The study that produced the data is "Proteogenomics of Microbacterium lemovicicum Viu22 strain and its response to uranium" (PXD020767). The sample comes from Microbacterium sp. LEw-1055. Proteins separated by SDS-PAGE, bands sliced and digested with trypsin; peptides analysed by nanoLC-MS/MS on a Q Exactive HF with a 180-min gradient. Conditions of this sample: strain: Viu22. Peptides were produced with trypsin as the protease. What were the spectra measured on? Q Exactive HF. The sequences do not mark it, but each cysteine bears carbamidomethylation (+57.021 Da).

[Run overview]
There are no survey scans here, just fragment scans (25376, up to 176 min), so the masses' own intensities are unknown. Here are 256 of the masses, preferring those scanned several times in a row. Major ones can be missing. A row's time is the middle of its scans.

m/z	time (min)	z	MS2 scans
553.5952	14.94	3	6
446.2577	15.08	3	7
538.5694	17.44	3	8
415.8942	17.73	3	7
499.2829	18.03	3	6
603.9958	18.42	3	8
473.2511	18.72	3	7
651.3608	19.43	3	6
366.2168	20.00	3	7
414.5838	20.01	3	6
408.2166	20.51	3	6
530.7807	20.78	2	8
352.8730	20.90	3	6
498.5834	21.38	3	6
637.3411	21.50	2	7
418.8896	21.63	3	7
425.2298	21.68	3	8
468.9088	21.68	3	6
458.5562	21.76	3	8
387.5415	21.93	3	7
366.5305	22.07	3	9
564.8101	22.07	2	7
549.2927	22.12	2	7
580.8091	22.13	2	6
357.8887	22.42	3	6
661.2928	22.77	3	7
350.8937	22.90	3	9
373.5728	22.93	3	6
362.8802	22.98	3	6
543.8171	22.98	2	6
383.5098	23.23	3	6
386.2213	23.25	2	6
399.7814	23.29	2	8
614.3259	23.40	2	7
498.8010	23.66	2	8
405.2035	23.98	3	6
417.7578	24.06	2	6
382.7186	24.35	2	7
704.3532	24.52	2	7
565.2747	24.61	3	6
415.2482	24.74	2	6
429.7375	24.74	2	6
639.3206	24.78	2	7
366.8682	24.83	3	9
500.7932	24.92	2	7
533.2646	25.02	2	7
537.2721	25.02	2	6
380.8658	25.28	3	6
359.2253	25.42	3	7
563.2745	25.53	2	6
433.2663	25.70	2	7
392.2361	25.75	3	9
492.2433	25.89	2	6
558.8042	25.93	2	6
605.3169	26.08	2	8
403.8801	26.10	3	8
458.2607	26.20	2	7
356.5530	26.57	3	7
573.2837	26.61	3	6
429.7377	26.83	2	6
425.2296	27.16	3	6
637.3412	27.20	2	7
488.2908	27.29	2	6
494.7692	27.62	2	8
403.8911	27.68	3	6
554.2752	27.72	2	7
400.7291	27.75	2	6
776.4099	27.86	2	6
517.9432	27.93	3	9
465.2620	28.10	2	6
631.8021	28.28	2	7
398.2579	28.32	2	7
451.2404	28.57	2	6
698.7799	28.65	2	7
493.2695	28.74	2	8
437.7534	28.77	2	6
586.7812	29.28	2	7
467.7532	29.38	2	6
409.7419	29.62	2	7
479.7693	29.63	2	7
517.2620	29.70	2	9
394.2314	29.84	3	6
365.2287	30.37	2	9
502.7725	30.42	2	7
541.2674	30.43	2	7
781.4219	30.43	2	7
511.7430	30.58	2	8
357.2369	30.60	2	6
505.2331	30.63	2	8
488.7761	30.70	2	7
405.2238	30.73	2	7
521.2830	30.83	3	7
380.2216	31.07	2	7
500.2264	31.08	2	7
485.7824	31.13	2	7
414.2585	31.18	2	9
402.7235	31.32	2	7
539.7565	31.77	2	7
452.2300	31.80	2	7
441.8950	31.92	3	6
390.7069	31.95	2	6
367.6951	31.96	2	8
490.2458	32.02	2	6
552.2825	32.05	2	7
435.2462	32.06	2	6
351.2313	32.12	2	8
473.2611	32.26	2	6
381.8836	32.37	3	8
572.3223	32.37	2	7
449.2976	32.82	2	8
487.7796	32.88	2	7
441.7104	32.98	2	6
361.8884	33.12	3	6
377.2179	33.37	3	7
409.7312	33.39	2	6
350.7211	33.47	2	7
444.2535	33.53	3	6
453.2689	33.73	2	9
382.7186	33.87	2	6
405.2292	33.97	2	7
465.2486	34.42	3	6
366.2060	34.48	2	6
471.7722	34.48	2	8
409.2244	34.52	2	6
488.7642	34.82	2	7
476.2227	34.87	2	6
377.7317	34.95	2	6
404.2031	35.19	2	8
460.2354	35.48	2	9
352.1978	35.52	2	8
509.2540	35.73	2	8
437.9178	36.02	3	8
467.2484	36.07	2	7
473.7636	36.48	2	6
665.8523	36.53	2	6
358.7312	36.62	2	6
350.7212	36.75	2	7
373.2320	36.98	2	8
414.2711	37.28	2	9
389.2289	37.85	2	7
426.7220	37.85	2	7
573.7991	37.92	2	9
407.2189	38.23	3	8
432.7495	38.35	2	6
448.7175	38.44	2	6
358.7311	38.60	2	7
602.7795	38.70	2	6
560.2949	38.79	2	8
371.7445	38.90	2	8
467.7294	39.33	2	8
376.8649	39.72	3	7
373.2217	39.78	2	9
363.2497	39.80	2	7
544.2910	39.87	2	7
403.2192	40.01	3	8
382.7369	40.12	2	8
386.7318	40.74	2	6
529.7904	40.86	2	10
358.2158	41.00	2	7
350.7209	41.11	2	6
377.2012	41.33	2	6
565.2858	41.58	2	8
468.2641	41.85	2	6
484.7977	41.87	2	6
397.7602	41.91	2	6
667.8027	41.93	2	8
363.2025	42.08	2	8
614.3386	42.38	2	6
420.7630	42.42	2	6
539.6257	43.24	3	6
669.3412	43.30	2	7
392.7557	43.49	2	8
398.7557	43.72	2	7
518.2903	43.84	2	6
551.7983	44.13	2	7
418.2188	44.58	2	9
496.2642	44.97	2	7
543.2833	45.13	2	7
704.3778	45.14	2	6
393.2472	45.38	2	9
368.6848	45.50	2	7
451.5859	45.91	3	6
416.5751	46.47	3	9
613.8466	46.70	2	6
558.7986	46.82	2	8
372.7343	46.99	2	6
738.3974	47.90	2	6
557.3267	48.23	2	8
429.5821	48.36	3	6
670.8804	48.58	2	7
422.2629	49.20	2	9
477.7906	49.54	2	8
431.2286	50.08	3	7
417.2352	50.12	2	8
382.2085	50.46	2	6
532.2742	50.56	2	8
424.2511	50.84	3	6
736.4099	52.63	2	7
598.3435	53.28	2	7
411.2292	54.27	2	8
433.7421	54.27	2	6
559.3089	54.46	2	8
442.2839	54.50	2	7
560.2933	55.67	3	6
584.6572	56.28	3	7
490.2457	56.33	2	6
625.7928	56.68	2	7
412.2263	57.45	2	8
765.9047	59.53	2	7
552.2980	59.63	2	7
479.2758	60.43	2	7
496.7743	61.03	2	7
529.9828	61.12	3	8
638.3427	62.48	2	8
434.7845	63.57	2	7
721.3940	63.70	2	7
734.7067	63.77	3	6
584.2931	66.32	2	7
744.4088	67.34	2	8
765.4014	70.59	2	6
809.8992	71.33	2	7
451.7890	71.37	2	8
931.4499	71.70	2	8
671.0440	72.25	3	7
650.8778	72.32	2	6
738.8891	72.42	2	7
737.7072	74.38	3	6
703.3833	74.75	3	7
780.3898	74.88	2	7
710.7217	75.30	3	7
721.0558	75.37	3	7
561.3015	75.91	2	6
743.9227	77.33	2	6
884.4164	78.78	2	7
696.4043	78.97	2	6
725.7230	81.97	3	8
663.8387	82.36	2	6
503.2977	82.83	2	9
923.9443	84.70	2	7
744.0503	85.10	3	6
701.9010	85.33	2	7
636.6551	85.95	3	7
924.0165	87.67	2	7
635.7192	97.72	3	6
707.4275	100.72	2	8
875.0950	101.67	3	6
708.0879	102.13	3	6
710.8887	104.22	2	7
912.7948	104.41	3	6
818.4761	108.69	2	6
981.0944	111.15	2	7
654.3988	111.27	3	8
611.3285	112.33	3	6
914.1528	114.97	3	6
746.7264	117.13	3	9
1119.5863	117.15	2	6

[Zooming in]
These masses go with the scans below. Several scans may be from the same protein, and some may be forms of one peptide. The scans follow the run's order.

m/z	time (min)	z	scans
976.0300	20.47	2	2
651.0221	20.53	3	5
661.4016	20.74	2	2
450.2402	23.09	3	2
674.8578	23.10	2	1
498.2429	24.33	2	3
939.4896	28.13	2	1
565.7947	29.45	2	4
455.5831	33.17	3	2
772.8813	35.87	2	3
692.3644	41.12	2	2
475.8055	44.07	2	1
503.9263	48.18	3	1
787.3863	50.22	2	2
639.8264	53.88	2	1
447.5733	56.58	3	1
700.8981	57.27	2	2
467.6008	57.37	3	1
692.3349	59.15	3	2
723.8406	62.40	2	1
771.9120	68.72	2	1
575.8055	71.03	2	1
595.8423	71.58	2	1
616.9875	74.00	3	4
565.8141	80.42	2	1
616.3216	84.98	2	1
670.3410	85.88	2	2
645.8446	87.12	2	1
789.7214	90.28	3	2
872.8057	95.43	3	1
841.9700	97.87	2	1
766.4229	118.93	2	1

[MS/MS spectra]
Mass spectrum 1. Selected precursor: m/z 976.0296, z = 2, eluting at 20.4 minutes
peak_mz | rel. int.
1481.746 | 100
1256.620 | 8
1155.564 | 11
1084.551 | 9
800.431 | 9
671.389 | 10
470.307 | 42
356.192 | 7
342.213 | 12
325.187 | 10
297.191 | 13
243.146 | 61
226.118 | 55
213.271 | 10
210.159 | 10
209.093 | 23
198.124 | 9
Leading candidate: KVNKPQTAHFEAAGVTPR
Certainty: highly likely
Could also be: none in contention
Interpreted peaks: y14 (1481.746), int. NK (243.146), int. PQ (226.118), b4 (470.307), b3 (342.213), b3-NH3 (325.187), y7 (671.389), b2-H2O (210.159), int. PQ-CO (198.124), y10 (1084.551), y8 (800.431), y3-NH3 (356.192)

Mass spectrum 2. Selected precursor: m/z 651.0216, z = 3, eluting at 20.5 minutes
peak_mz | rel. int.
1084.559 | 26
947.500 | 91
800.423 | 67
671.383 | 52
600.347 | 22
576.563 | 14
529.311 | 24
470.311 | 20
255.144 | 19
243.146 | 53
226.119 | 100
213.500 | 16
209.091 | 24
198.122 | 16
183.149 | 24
Same neutral mass as scan 1, at another charge and at about the same time. The peaks in common include scan 1's b4, y7, y8 and y10.
Leading candidate: KVNKPQTAHFEAAGVTPR
Certainty: highly likely
Could also be: none in contention
Interpreted peaks: int. PQ (226.119), y9 (947.500), y8 (800.423), int. NK (243.146), y7 (671.383), y10 (1084.559), y5 (529.311), y6 (600.347), b4 (470.311), y2-NH3 (255.144), int. PQ-CO (198.122)

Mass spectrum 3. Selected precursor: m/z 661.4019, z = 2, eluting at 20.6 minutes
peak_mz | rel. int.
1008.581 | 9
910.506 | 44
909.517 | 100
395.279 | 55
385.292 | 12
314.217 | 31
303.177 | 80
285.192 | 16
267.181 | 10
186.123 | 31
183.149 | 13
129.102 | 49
Leading candidate: KGKVPAPIIDQR
Certainty: highly likely
Could also be: none in contention
From: Trigger factor (tig, A0AAD3X5Z6, Microbacterium maritypicum)
Interpreted peaks: y8 (909.517), y2 (303.177), b4-H2O (395.279), b3 (314.217), b2 (186.123), int. GKV (285.192), y9 (1008.581)

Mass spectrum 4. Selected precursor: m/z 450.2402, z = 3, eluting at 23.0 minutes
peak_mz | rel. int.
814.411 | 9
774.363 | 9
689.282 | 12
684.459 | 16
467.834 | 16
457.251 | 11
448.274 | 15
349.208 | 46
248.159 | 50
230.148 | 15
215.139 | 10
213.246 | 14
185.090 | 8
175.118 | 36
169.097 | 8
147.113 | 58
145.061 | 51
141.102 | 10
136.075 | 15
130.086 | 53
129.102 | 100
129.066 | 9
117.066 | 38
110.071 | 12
Leading candidate: SGADRDSLVVTTK
Certainty: almost certain
Could also be: none in contention
Interpreted peaks: y1-H2O (129.102), y1 (147.113), y1-NH3 (130.086), b2 (145.061), y2 (248.159), y3 (349.208), a2 (117.066), y4 (448.274), y2-H2O (230.148), b7 (689.282), int. GA (129.066)

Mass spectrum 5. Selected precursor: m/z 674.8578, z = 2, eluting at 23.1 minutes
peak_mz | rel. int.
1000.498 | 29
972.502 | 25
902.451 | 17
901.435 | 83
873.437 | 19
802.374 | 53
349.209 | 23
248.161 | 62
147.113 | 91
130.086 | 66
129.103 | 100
Same neutral mass as scan 4, in a different charge state and at about the same time. Recurring here: that scan's y1, y2 and y3.
Leading candidate: SGADRDSLVVTTK
Certainty: highly likely
Could also be: none in contention
Interpreted peaks: y1-H2O (129.103), y1 (147.113), b9 (901.435), y1-NH3 (130.086), y2 (248.161), b8 (802.374), b10 (1000.498), y3 (349.209), a9 (873.437)

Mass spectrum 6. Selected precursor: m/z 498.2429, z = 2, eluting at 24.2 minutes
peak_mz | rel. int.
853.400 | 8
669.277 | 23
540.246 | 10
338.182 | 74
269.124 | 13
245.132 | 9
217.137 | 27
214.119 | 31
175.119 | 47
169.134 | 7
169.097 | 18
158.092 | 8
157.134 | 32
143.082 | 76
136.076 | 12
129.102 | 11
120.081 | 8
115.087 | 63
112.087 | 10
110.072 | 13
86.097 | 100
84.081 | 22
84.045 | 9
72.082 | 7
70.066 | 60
Leading candidate: AAAIESDYR
Certainty: almost certain
Could also be: none in contention
Interpreted peaks: Imm-L/I (86.097), b2 (143.082), y2 (338.182), a2 (115.087), y1 (175.119), b3 (214.119), y5 (669.277), Imm-Y (136.076), Imm-R-NH3 (112.087), y4 (540.246), Imm-E-H2O (84.045), y1-NH3 (158.092), y7 (853.400)

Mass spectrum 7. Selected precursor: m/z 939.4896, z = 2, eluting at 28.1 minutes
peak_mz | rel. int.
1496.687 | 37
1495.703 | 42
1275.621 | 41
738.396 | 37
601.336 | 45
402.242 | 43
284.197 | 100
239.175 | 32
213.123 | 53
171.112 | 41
Leading candidate: VAIVGYGSQGHAHAQNLR
Certainty: highly likely
Could also be: none in contention
From: Ketol-acid reductoisomerase (NADP(+)) (ilvC, A0A147F7R1, Microbacterium testaceum)
Interpreted peaks: b3 (284.197), y5 (601.336), y3 (402.242), y14 (1495.703), b2 (171.112), y12 (1275.621), y6 (738.396)

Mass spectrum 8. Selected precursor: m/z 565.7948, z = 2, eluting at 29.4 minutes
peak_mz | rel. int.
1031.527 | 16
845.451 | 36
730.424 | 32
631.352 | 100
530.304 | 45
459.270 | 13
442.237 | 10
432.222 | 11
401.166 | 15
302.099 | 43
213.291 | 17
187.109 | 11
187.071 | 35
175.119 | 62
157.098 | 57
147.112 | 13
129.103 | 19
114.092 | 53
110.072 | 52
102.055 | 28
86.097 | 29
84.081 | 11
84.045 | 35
Leading candidate: VGEDVTANAVR
Certainty: almost certain
Could also be: none in contention
Interpreted peaks: y6 (631.352), y1 (175.119), b2 (157.098), y5 (530.304), int. GED (302.099), y8 (845.451), Imm-E-H2O (84.045), int. GE (187.071), y7 (730.424), Imm-E (102.055), a2 (129.103), y10 (1031.527), b4 (401.166), y4 (459.270), y4-NH3 (442.237)

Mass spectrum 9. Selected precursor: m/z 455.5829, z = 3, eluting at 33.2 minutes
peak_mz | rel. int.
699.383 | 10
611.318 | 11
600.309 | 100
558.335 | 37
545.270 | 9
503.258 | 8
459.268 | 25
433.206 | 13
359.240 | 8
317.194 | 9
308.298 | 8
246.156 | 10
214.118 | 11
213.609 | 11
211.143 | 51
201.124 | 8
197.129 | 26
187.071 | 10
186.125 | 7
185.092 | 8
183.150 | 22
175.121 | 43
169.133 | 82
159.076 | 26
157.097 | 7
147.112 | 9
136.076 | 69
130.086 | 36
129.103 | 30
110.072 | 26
Leading candidate: M[Oxidation]KPTAYVVNVAR
Certainty: highly likely
Could also be: none in contention
Interpreted peaks: Imm-Y (136.076), y1 (175.121), y5 (558.335), y4 (459.268), int. PTAY (433.206), y2 (246.156), b5 (545.270)

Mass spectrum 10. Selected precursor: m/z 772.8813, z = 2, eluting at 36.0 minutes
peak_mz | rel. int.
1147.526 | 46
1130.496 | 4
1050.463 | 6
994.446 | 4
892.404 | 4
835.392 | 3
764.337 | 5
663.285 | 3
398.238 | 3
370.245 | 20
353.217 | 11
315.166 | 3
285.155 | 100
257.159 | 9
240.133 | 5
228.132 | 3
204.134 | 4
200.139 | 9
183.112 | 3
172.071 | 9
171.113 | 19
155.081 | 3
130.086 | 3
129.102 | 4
Leading candidate: LGNLPGTGATNSEEGK
Certainty: almost certain
Could also be: none in contention
Interpreted peaks: b3 (285.155), y12 (1147.526), a4 (370.245), b2 (171.113), int. GN (172.071), a3 (257.159), y11 (1050.463), y7 (764.337), y1-H2O (129.102), y12-NH3 (1130.496), y2 (204.134), y9 (892.404), y8 (835.392), y3-H2O (315.166), y6 (663.285), b4 (398.238), int. PG (155.081), y1-NH3 (130.086)

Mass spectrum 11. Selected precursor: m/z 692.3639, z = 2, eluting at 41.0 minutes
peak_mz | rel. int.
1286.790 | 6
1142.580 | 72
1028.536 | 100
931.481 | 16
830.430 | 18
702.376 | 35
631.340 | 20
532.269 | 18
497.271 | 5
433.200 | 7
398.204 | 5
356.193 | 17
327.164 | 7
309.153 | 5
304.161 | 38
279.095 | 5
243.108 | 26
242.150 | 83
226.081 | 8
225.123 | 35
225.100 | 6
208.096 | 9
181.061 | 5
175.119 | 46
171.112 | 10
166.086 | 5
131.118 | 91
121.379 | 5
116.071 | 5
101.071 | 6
Leading candidate: IQNPTQAVVEER
Certainty: almost certain
Could also be: none in contention
Interpreted peaks: y9 (1028.536), b2 (242.150), y10 (1142.580), y1 (175.119), y2 (304.161), b2-NH3 (225.123), y6 (702.376), int. QN (243.108), y5 (631.340), y7 (830.430), y4 (532.269), b3 (356.193), y8 (931.481), int. AV (171.112), int. PTQ (327.164), y3 (433.200), Imm-Q (101.071), int. PTQ-H2O (309.153), int. PTQA (398.204), int. PTQAV (497.271)

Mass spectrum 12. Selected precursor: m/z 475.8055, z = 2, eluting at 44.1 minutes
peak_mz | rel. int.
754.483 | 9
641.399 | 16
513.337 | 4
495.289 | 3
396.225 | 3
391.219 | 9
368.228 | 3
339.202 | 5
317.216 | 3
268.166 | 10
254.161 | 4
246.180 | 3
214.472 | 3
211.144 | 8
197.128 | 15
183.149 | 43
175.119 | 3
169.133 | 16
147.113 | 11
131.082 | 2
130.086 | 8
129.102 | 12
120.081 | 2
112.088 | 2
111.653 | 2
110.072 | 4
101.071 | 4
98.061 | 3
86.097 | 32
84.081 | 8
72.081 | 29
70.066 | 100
Leading candidate: VPLGAPVAVK
Certainty: almost certain
Could also be: none in contention
Interpreted peaks: Imm-P (70.066), int. PL-CO (183.149), Imm-L/I (86.097), Imm-V (72.081), y7 (641.399), a2 (169.133), b2 (197.128), y1-H2O (129.102), y1 (147.113), int. PLG (268.166), y8 (754.483), int. PL (211.144), Imm-K-NH3 (84.081), y1-NH3 (130.086), int. PLGA (339.202), y5 (513.337), y3 (317.216), y2 (246.180)

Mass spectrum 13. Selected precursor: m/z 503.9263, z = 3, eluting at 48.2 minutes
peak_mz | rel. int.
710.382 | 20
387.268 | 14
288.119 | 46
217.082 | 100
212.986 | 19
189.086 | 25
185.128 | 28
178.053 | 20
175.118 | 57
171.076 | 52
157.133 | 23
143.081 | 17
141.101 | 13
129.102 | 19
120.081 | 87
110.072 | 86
Leading candidate: TDALAAAGEHADLVR
Certainty: highly likely
Could also be: none in contention
Interpreted peaks: b2 (217.082), Imm-H (110.072), y1 (175.118), b3 (288.119), int. AL (185.128), a2 (189.086), int. AL-CO (157.133), y6 (710.382), int. AA (143.081), y3 (387.268)

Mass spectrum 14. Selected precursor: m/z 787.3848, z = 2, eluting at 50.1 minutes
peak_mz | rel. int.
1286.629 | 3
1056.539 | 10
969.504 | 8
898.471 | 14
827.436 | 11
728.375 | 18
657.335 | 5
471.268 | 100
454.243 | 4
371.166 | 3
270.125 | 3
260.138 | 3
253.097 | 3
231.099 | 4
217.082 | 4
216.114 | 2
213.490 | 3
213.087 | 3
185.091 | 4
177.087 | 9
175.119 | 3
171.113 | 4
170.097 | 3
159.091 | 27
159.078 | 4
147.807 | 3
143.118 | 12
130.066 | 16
Leading candidate: WTTESAAVAADPAAGR
Certainty: almost certain
Could also be: none in contention
Interpreted peaks: y5 (471.268), Imm-W (159.091), y8 (728.375), y10 (898.471), int. AV-CO (143.118), y9 (827.436), y12 (1056.539), y11 (969.504), y7 (657.335), int. ES (217.082), y5-NH3 (454.243), int. DP-CO (185.091), int. AV (171.113), int. TE (231.099), y14 (1286.629), y1 (175.119), int. DP (213.087), b3-H2O (371.166), b2-H2O (270.125), a2 (260.138)

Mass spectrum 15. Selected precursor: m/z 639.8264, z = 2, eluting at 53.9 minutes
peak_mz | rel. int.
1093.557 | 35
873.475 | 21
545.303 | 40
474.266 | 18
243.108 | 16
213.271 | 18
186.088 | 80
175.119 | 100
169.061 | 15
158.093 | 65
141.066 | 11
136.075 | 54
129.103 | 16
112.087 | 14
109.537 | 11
Leading candidate: NAGYNTLAGLER
Certainty: almost certain
Could also be: none in contention
Interpreted peaks: y1 (175.119), b2 (186.088), a2 (158.093), Imm-Y (136.075), y5 (545.303), y10 (1093.557), y8 (873.475), y4 (474.266), b3 (243.108), b2-NH3 (169.061), Imm-R-NH3 (112.087)

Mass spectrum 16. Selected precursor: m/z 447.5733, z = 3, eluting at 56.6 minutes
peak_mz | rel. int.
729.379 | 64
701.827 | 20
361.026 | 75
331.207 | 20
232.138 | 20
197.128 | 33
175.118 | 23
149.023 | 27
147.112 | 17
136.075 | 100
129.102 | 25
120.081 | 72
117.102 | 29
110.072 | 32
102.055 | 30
Leading candidate: VQLDGVFNHVGR
Certainty: highly likely
Could also be: none in contention
Interpreted peaks: Imm-F (120.081), y6 (729.379), Imm-H (110.072), y1 (175.118), y2 (232.138), y3 (331.207)

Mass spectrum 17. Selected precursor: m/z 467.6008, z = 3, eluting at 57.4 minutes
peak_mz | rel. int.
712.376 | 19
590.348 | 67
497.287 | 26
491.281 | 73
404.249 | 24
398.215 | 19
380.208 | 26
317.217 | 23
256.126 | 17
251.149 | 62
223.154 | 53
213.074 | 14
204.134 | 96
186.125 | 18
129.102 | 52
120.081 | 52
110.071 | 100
Leading candidate: HIFVTGGVVSSLGK
Certainty: almost certain
Could also be: none in contention
From: CTP synthase (pyrG, A0A147EUK1, Microbacterium testaceum)
Interpreted peaks: Imm-H (110.071), y2 (204.134), y5 (491.281), y6 (590.348), b2 (251.149), a2 (223.154), Imm-F (120.081), y1-H2O (129.102), b3-H2O (380.208), b4 (497.287), y4 (404.249), y3 (317.217), b3 (398.215), b7 (712.376), y2-H2O (186.125)

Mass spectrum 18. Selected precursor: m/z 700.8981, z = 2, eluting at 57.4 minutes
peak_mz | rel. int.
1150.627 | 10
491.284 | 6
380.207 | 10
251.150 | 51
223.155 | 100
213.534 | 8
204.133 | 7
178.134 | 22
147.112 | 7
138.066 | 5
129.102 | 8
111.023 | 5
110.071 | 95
Same neutral mass as scan 17, at another charge and at about the same time. The peaks in common include scan 17's b2, y2 and y5.
Leading candidate: HIFVTGGVVSSLGK
Certainty: highly likely
Could also be: none in contention
From: CTP synthase (pyrG, A0A147EUK1, Microbacterium testaceum)
Interpreted peaks: a2 (223.155), Imm-H (110.071), b2 (251.150), b3-H2O (380.207), y1-H2O (129.102), y1 (147.112), y2 (204.133), y5 (491.284)

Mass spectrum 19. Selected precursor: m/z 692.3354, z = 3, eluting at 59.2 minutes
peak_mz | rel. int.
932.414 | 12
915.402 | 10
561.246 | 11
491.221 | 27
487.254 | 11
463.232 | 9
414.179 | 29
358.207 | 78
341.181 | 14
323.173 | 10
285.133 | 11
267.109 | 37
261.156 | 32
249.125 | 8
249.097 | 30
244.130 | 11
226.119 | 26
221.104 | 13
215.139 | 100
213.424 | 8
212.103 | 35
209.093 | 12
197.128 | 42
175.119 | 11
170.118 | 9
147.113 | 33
Leading candidate: EIEHFFEHYKDLEPNK
Certainty: highly likely
Could also be: none in contention
Interpreted peaks: a2 (215.139), y3 (358.207), int. EH (267.109), int. PN (212.103), y1 (147.113), y2 (261.156), int. EH-H2O (249.097), int. EHF (414.179), b4-H2O (491.221), y3-NH3 (341.181), b7 (932.414), y4++ (244.130), int. EHFF (561.246), y4 (487.254), int. HF (285.133)

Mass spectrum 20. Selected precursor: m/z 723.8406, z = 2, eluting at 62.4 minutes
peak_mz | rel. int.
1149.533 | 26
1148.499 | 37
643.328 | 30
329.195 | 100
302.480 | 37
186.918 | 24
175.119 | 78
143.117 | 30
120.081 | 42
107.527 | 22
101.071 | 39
Leading candidate: VAQGFDADAGWPGR
Certainty: highly likely
Could also be: none in contention
Interpreted peaks: y3 (329.195), y1 (175.119), Imm-F (120.081), Imm-Q (101.071), y11 (1148.499), y6 (643.328), a2 (143.117)

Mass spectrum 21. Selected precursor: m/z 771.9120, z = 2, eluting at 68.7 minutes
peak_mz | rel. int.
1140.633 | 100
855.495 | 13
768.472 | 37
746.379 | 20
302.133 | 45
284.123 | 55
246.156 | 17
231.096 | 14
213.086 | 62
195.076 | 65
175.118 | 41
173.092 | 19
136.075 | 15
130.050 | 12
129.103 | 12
Leading candidate: [Acetyl]-STATPTSSPIVNGIR
Certainty: almost certain
Could also be: none in contention
Interpreted peaks: y11 (1140.633), b2-H2O (213.086), b3-H2O (284.123), b3 (302.133), y1 (175.118), y7 (768.472), int. TA (173.092), b2 (231.096), y8 (855.495), b1 (130.050)

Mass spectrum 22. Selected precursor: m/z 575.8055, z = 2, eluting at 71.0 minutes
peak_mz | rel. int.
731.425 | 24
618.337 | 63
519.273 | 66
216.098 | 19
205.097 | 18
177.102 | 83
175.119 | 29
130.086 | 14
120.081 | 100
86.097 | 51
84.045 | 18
Leading candidate: GFTNLVCIAR
Certainty: almost certain
Could also be: none in contention
Interpreted peaks: Imm-F (120.081), a2 (177.102), y4 (519.273), y5 (618.337), Imm-L/I (86.097), y1 (175.119), y6 (731.425), int. TN (216.098), b2 (205.097)

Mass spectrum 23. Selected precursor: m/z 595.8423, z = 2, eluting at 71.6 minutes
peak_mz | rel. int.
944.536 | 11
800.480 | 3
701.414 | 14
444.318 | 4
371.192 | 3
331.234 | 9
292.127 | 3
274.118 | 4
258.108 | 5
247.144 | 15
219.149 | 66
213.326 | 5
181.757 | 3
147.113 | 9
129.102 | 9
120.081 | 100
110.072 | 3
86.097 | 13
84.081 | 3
Leading candidate: VFGSVGEAILAK
Certainty: almost certain
Could also be: none in contention
Interpreted peaks: Imm-F (120.081), a2 (219.149), b2 (247.144), y7 (701.414), Imm-L/I (86.097), y10 (944.536), y1 (147.113), y3 (331.234), y1-H2O (129.102), int. GEA (258.108), y4 (444.318), int. FGS-H2O (274.118), Imm-K-NH3 (84.081), y8 (800.480), int. GEAI (371.192), int. FGS (292.127)

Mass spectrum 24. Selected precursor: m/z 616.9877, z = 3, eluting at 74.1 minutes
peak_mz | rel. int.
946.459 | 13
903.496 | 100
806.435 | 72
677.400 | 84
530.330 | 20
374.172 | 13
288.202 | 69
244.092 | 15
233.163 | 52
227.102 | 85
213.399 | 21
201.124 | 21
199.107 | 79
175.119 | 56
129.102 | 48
Leading candidate: FIKDQDAGAPEFLELR
Certainty: more likely than not
Could also be: FIADQDKGAPEFLELR, less likely
Interpreted peaks for the leading candidate: y7 (903.496), int. PE (227.102), y5 (677.400), int. PE-CO (199.107), y6 (806.435), y2 (288.202), y1 (175.119), a2 (233.163), y4 (530.330), int. DQ (244.092), b9 (946.459), int. PEF (374.172)

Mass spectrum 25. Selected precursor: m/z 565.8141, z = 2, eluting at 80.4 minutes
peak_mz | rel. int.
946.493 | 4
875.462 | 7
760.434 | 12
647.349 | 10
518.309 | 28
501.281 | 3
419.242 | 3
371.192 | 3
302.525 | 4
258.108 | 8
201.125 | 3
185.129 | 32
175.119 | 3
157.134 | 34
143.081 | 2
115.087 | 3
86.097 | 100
Leading candidate: LAADLEPFRV
Certainty: almost certain
Could also be: none in contention
Interpreted peaks: Imm-L/I (86.097), a2 (157.134), b2 (185.129), y4 (518.309), y6 (760.434), y5 (647.349), int. AAD (258.108), y7 (875.462), y8 (946.493), y4-NH3 (501.281), b4 (371.192), int. AA-CO (115.087), int. AA (143.081)

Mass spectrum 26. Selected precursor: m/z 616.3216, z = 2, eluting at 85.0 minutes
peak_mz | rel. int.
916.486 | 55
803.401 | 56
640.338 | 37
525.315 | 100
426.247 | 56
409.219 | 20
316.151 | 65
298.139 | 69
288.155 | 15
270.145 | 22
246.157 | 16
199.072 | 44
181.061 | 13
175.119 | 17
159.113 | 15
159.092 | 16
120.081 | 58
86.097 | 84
Leading candidate: [Acetyl]-SSVLYDVPGPR
Certainty: almost certain
Could also be: none in contention
From: Amino acid ABC transporter permease (MTE01_06420, A0A4Y3QIA1, Microbacterium testaceum)
Interpreted peaks: y5 (525.315), Imm-L/I (86.097), b3-H2O (298.139), b3 (316.151), y7 (803.401), y4 (426.247), y8 (916.486), b2-H2O (199.072), y6 (640.338), y4-NH3 (409.219), y1 (175.119), a3 (288.155)

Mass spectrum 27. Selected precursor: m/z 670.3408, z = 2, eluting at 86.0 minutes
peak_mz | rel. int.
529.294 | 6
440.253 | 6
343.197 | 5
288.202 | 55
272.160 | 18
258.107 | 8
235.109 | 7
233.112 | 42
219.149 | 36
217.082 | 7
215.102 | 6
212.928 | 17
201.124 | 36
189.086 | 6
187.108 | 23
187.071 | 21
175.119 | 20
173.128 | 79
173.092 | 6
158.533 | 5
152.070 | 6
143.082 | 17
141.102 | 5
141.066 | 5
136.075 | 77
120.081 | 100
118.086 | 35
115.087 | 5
Leading candidate: TVAASVVSSYAADV
Certainty: highly likely
Could also be: none in contention
Interpreted peaks: a2 (173.128), Imm-Y (136.075), y2 (233.112), b2 (201.124), y1 (118.086), int. SV (187.108), int. AD (187.071), b3 (272.160), int. AA (143.082), int. AAD (258.107), int. YA (235.109), b6 (529.294), y2-H2O (215.102), int. AA-CO (115.087), b4 (343.197)

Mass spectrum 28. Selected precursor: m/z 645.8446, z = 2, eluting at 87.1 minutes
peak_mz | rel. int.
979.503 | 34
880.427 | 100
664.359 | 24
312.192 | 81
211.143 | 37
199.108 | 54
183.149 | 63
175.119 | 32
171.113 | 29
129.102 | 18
Leading candidate: TPLVSEVGFWR
Certainty: almost certain
Could also be: none in contention
Interpreted peaks: y7 (880.427), b3 (312.192), int. PL-CO (183.149), b2 (199.108), int. PL (211.143), y8 (979.503), y1 (175.119), a2 (171.113), y5 (664.359)

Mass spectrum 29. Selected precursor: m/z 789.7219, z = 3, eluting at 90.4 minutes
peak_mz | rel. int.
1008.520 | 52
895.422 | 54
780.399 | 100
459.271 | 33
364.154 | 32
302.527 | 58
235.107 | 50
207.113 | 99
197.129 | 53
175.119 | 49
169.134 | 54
Leading candidate: AYELSLDGQDAPVIDGYTGVQR
Certainty: highly likely
Could also be: none in contention
Interpreted peaks: y7 (780.399), a2 (207.113), int. PV-CO (169.134), y8 (895.422), int. PV (197.129), y9 (1008.520), b2 (235.107), y1 (175.119), y4 (459.271), b3 (364.154)

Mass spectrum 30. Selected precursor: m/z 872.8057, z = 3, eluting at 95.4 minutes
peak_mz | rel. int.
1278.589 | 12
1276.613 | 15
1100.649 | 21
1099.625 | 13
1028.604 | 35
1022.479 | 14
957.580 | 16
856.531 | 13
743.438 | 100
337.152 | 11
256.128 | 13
Leading candidate: SLRDVGYETPSAIQAATIPTLLSGR
Certainty: highly likely
Could also be: none in contention
Interpreted peaks: y7 (743.438), y10 (1028.604), y9 (957.580), b12 (1276.613), y11 (1099.625), y8 (856.531), int. PSA (256.128)

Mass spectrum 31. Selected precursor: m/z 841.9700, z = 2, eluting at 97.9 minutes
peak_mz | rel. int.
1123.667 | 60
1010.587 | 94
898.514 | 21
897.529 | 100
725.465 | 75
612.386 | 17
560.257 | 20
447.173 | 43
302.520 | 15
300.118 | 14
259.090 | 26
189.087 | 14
Leading candidate: TSEEIILGDLPAGIVR
Certainty: highly likely
Could also be: none in contention
Interpreted peaks: y9 (897.529), y10 (1010.587), y7 (725.465), y11 (1123.667), b4 (447.173), int. EE (259.090), b5 (560.257), y6 (612.386), b2 (189.087), b3-H2O (300.118)

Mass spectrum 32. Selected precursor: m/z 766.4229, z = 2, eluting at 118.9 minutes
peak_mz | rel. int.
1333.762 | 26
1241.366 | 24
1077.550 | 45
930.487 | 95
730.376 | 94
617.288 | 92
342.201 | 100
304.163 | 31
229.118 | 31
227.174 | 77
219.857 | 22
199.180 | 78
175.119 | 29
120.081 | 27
Leading candidate: LLDLFSILPSEER
Certainty: almost certain
Could also be: none in contention
Interpreted peaks: b3 (342.201), y8 (930.487), y6 (730.376), y5 (617.288), a2 (199.180), b2 (227.174), y9 (1077.550), y2 (304.163), int. LD (229.118), y1 (175.119), Imm-F (120.081)

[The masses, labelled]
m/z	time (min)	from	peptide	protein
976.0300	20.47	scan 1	KVNKPQTAHFEAAGVTPR	-
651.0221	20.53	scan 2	KVNKPQTAHFEAAGVTPR	-
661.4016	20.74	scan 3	KGKVPAPIIDQR	tig
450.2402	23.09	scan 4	SGADRDSLVVTTK	-
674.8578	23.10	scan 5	SGADRDSLVVTTK	-
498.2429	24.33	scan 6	AAAIESDYR	-
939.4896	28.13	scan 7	VAIVGYGSQGHAHAQNLR	ilvC
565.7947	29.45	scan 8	VGEDVTANAVR	-
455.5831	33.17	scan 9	M[Oxidation]KPTAYVVNVAR	-
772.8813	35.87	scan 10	LGNLPGTGATNSEEGK	-
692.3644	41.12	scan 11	IQNPTQAVVEER	-
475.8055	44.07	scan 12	VPLGAPVAVK	-
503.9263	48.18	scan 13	TDALAAAGEHADLVR	-
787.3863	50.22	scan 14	WTTESAAVAADPAAGR	-
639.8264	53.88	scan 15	NAGYNTLAGLER	-
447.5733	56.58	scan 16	VQLDGVFNHVGR	-
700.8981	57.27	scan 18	HIFVTGGVVSSLGK	pyrG
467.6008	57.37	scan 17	HIFVTGGVVSSLGK	pyrG
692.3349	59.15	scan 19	EIEHFFEHYKDLEPNK	-
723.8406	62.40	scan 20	VAQGFDADAGWPGR	-
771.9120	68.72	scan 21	[Acetyl]-STATPTSSPIVNGIR	-
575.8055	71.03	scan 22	GFTNLVCIAR	-
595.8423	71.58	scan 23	VFGSVGEAILAK	-
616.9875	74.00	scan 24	FIKDQDAGAPEFLELR (uncertain)	-
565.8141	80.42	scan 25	LAADLEPFRV	-
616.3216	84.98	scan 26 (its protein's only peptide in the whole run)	[Acetyl]-SSVLYDVPGPR	Amino acid ABC transporter permease (A0A4Y3QIA1) (rests on one peptide)
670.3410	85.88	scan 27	TVAASVVSSYAADV	-
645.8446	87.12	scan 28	TPLVSEVGFWR	-
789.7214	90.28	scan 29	AYELSLDGQDAPVIDGYTGVQR	-
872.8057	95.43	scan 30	SLRDVGYETPSAIQAATIPTLLSGR	-
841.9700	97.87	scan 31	TSEEIILGDLPAGIVR	-
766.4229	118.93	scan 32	LLDLFSILPSEER	-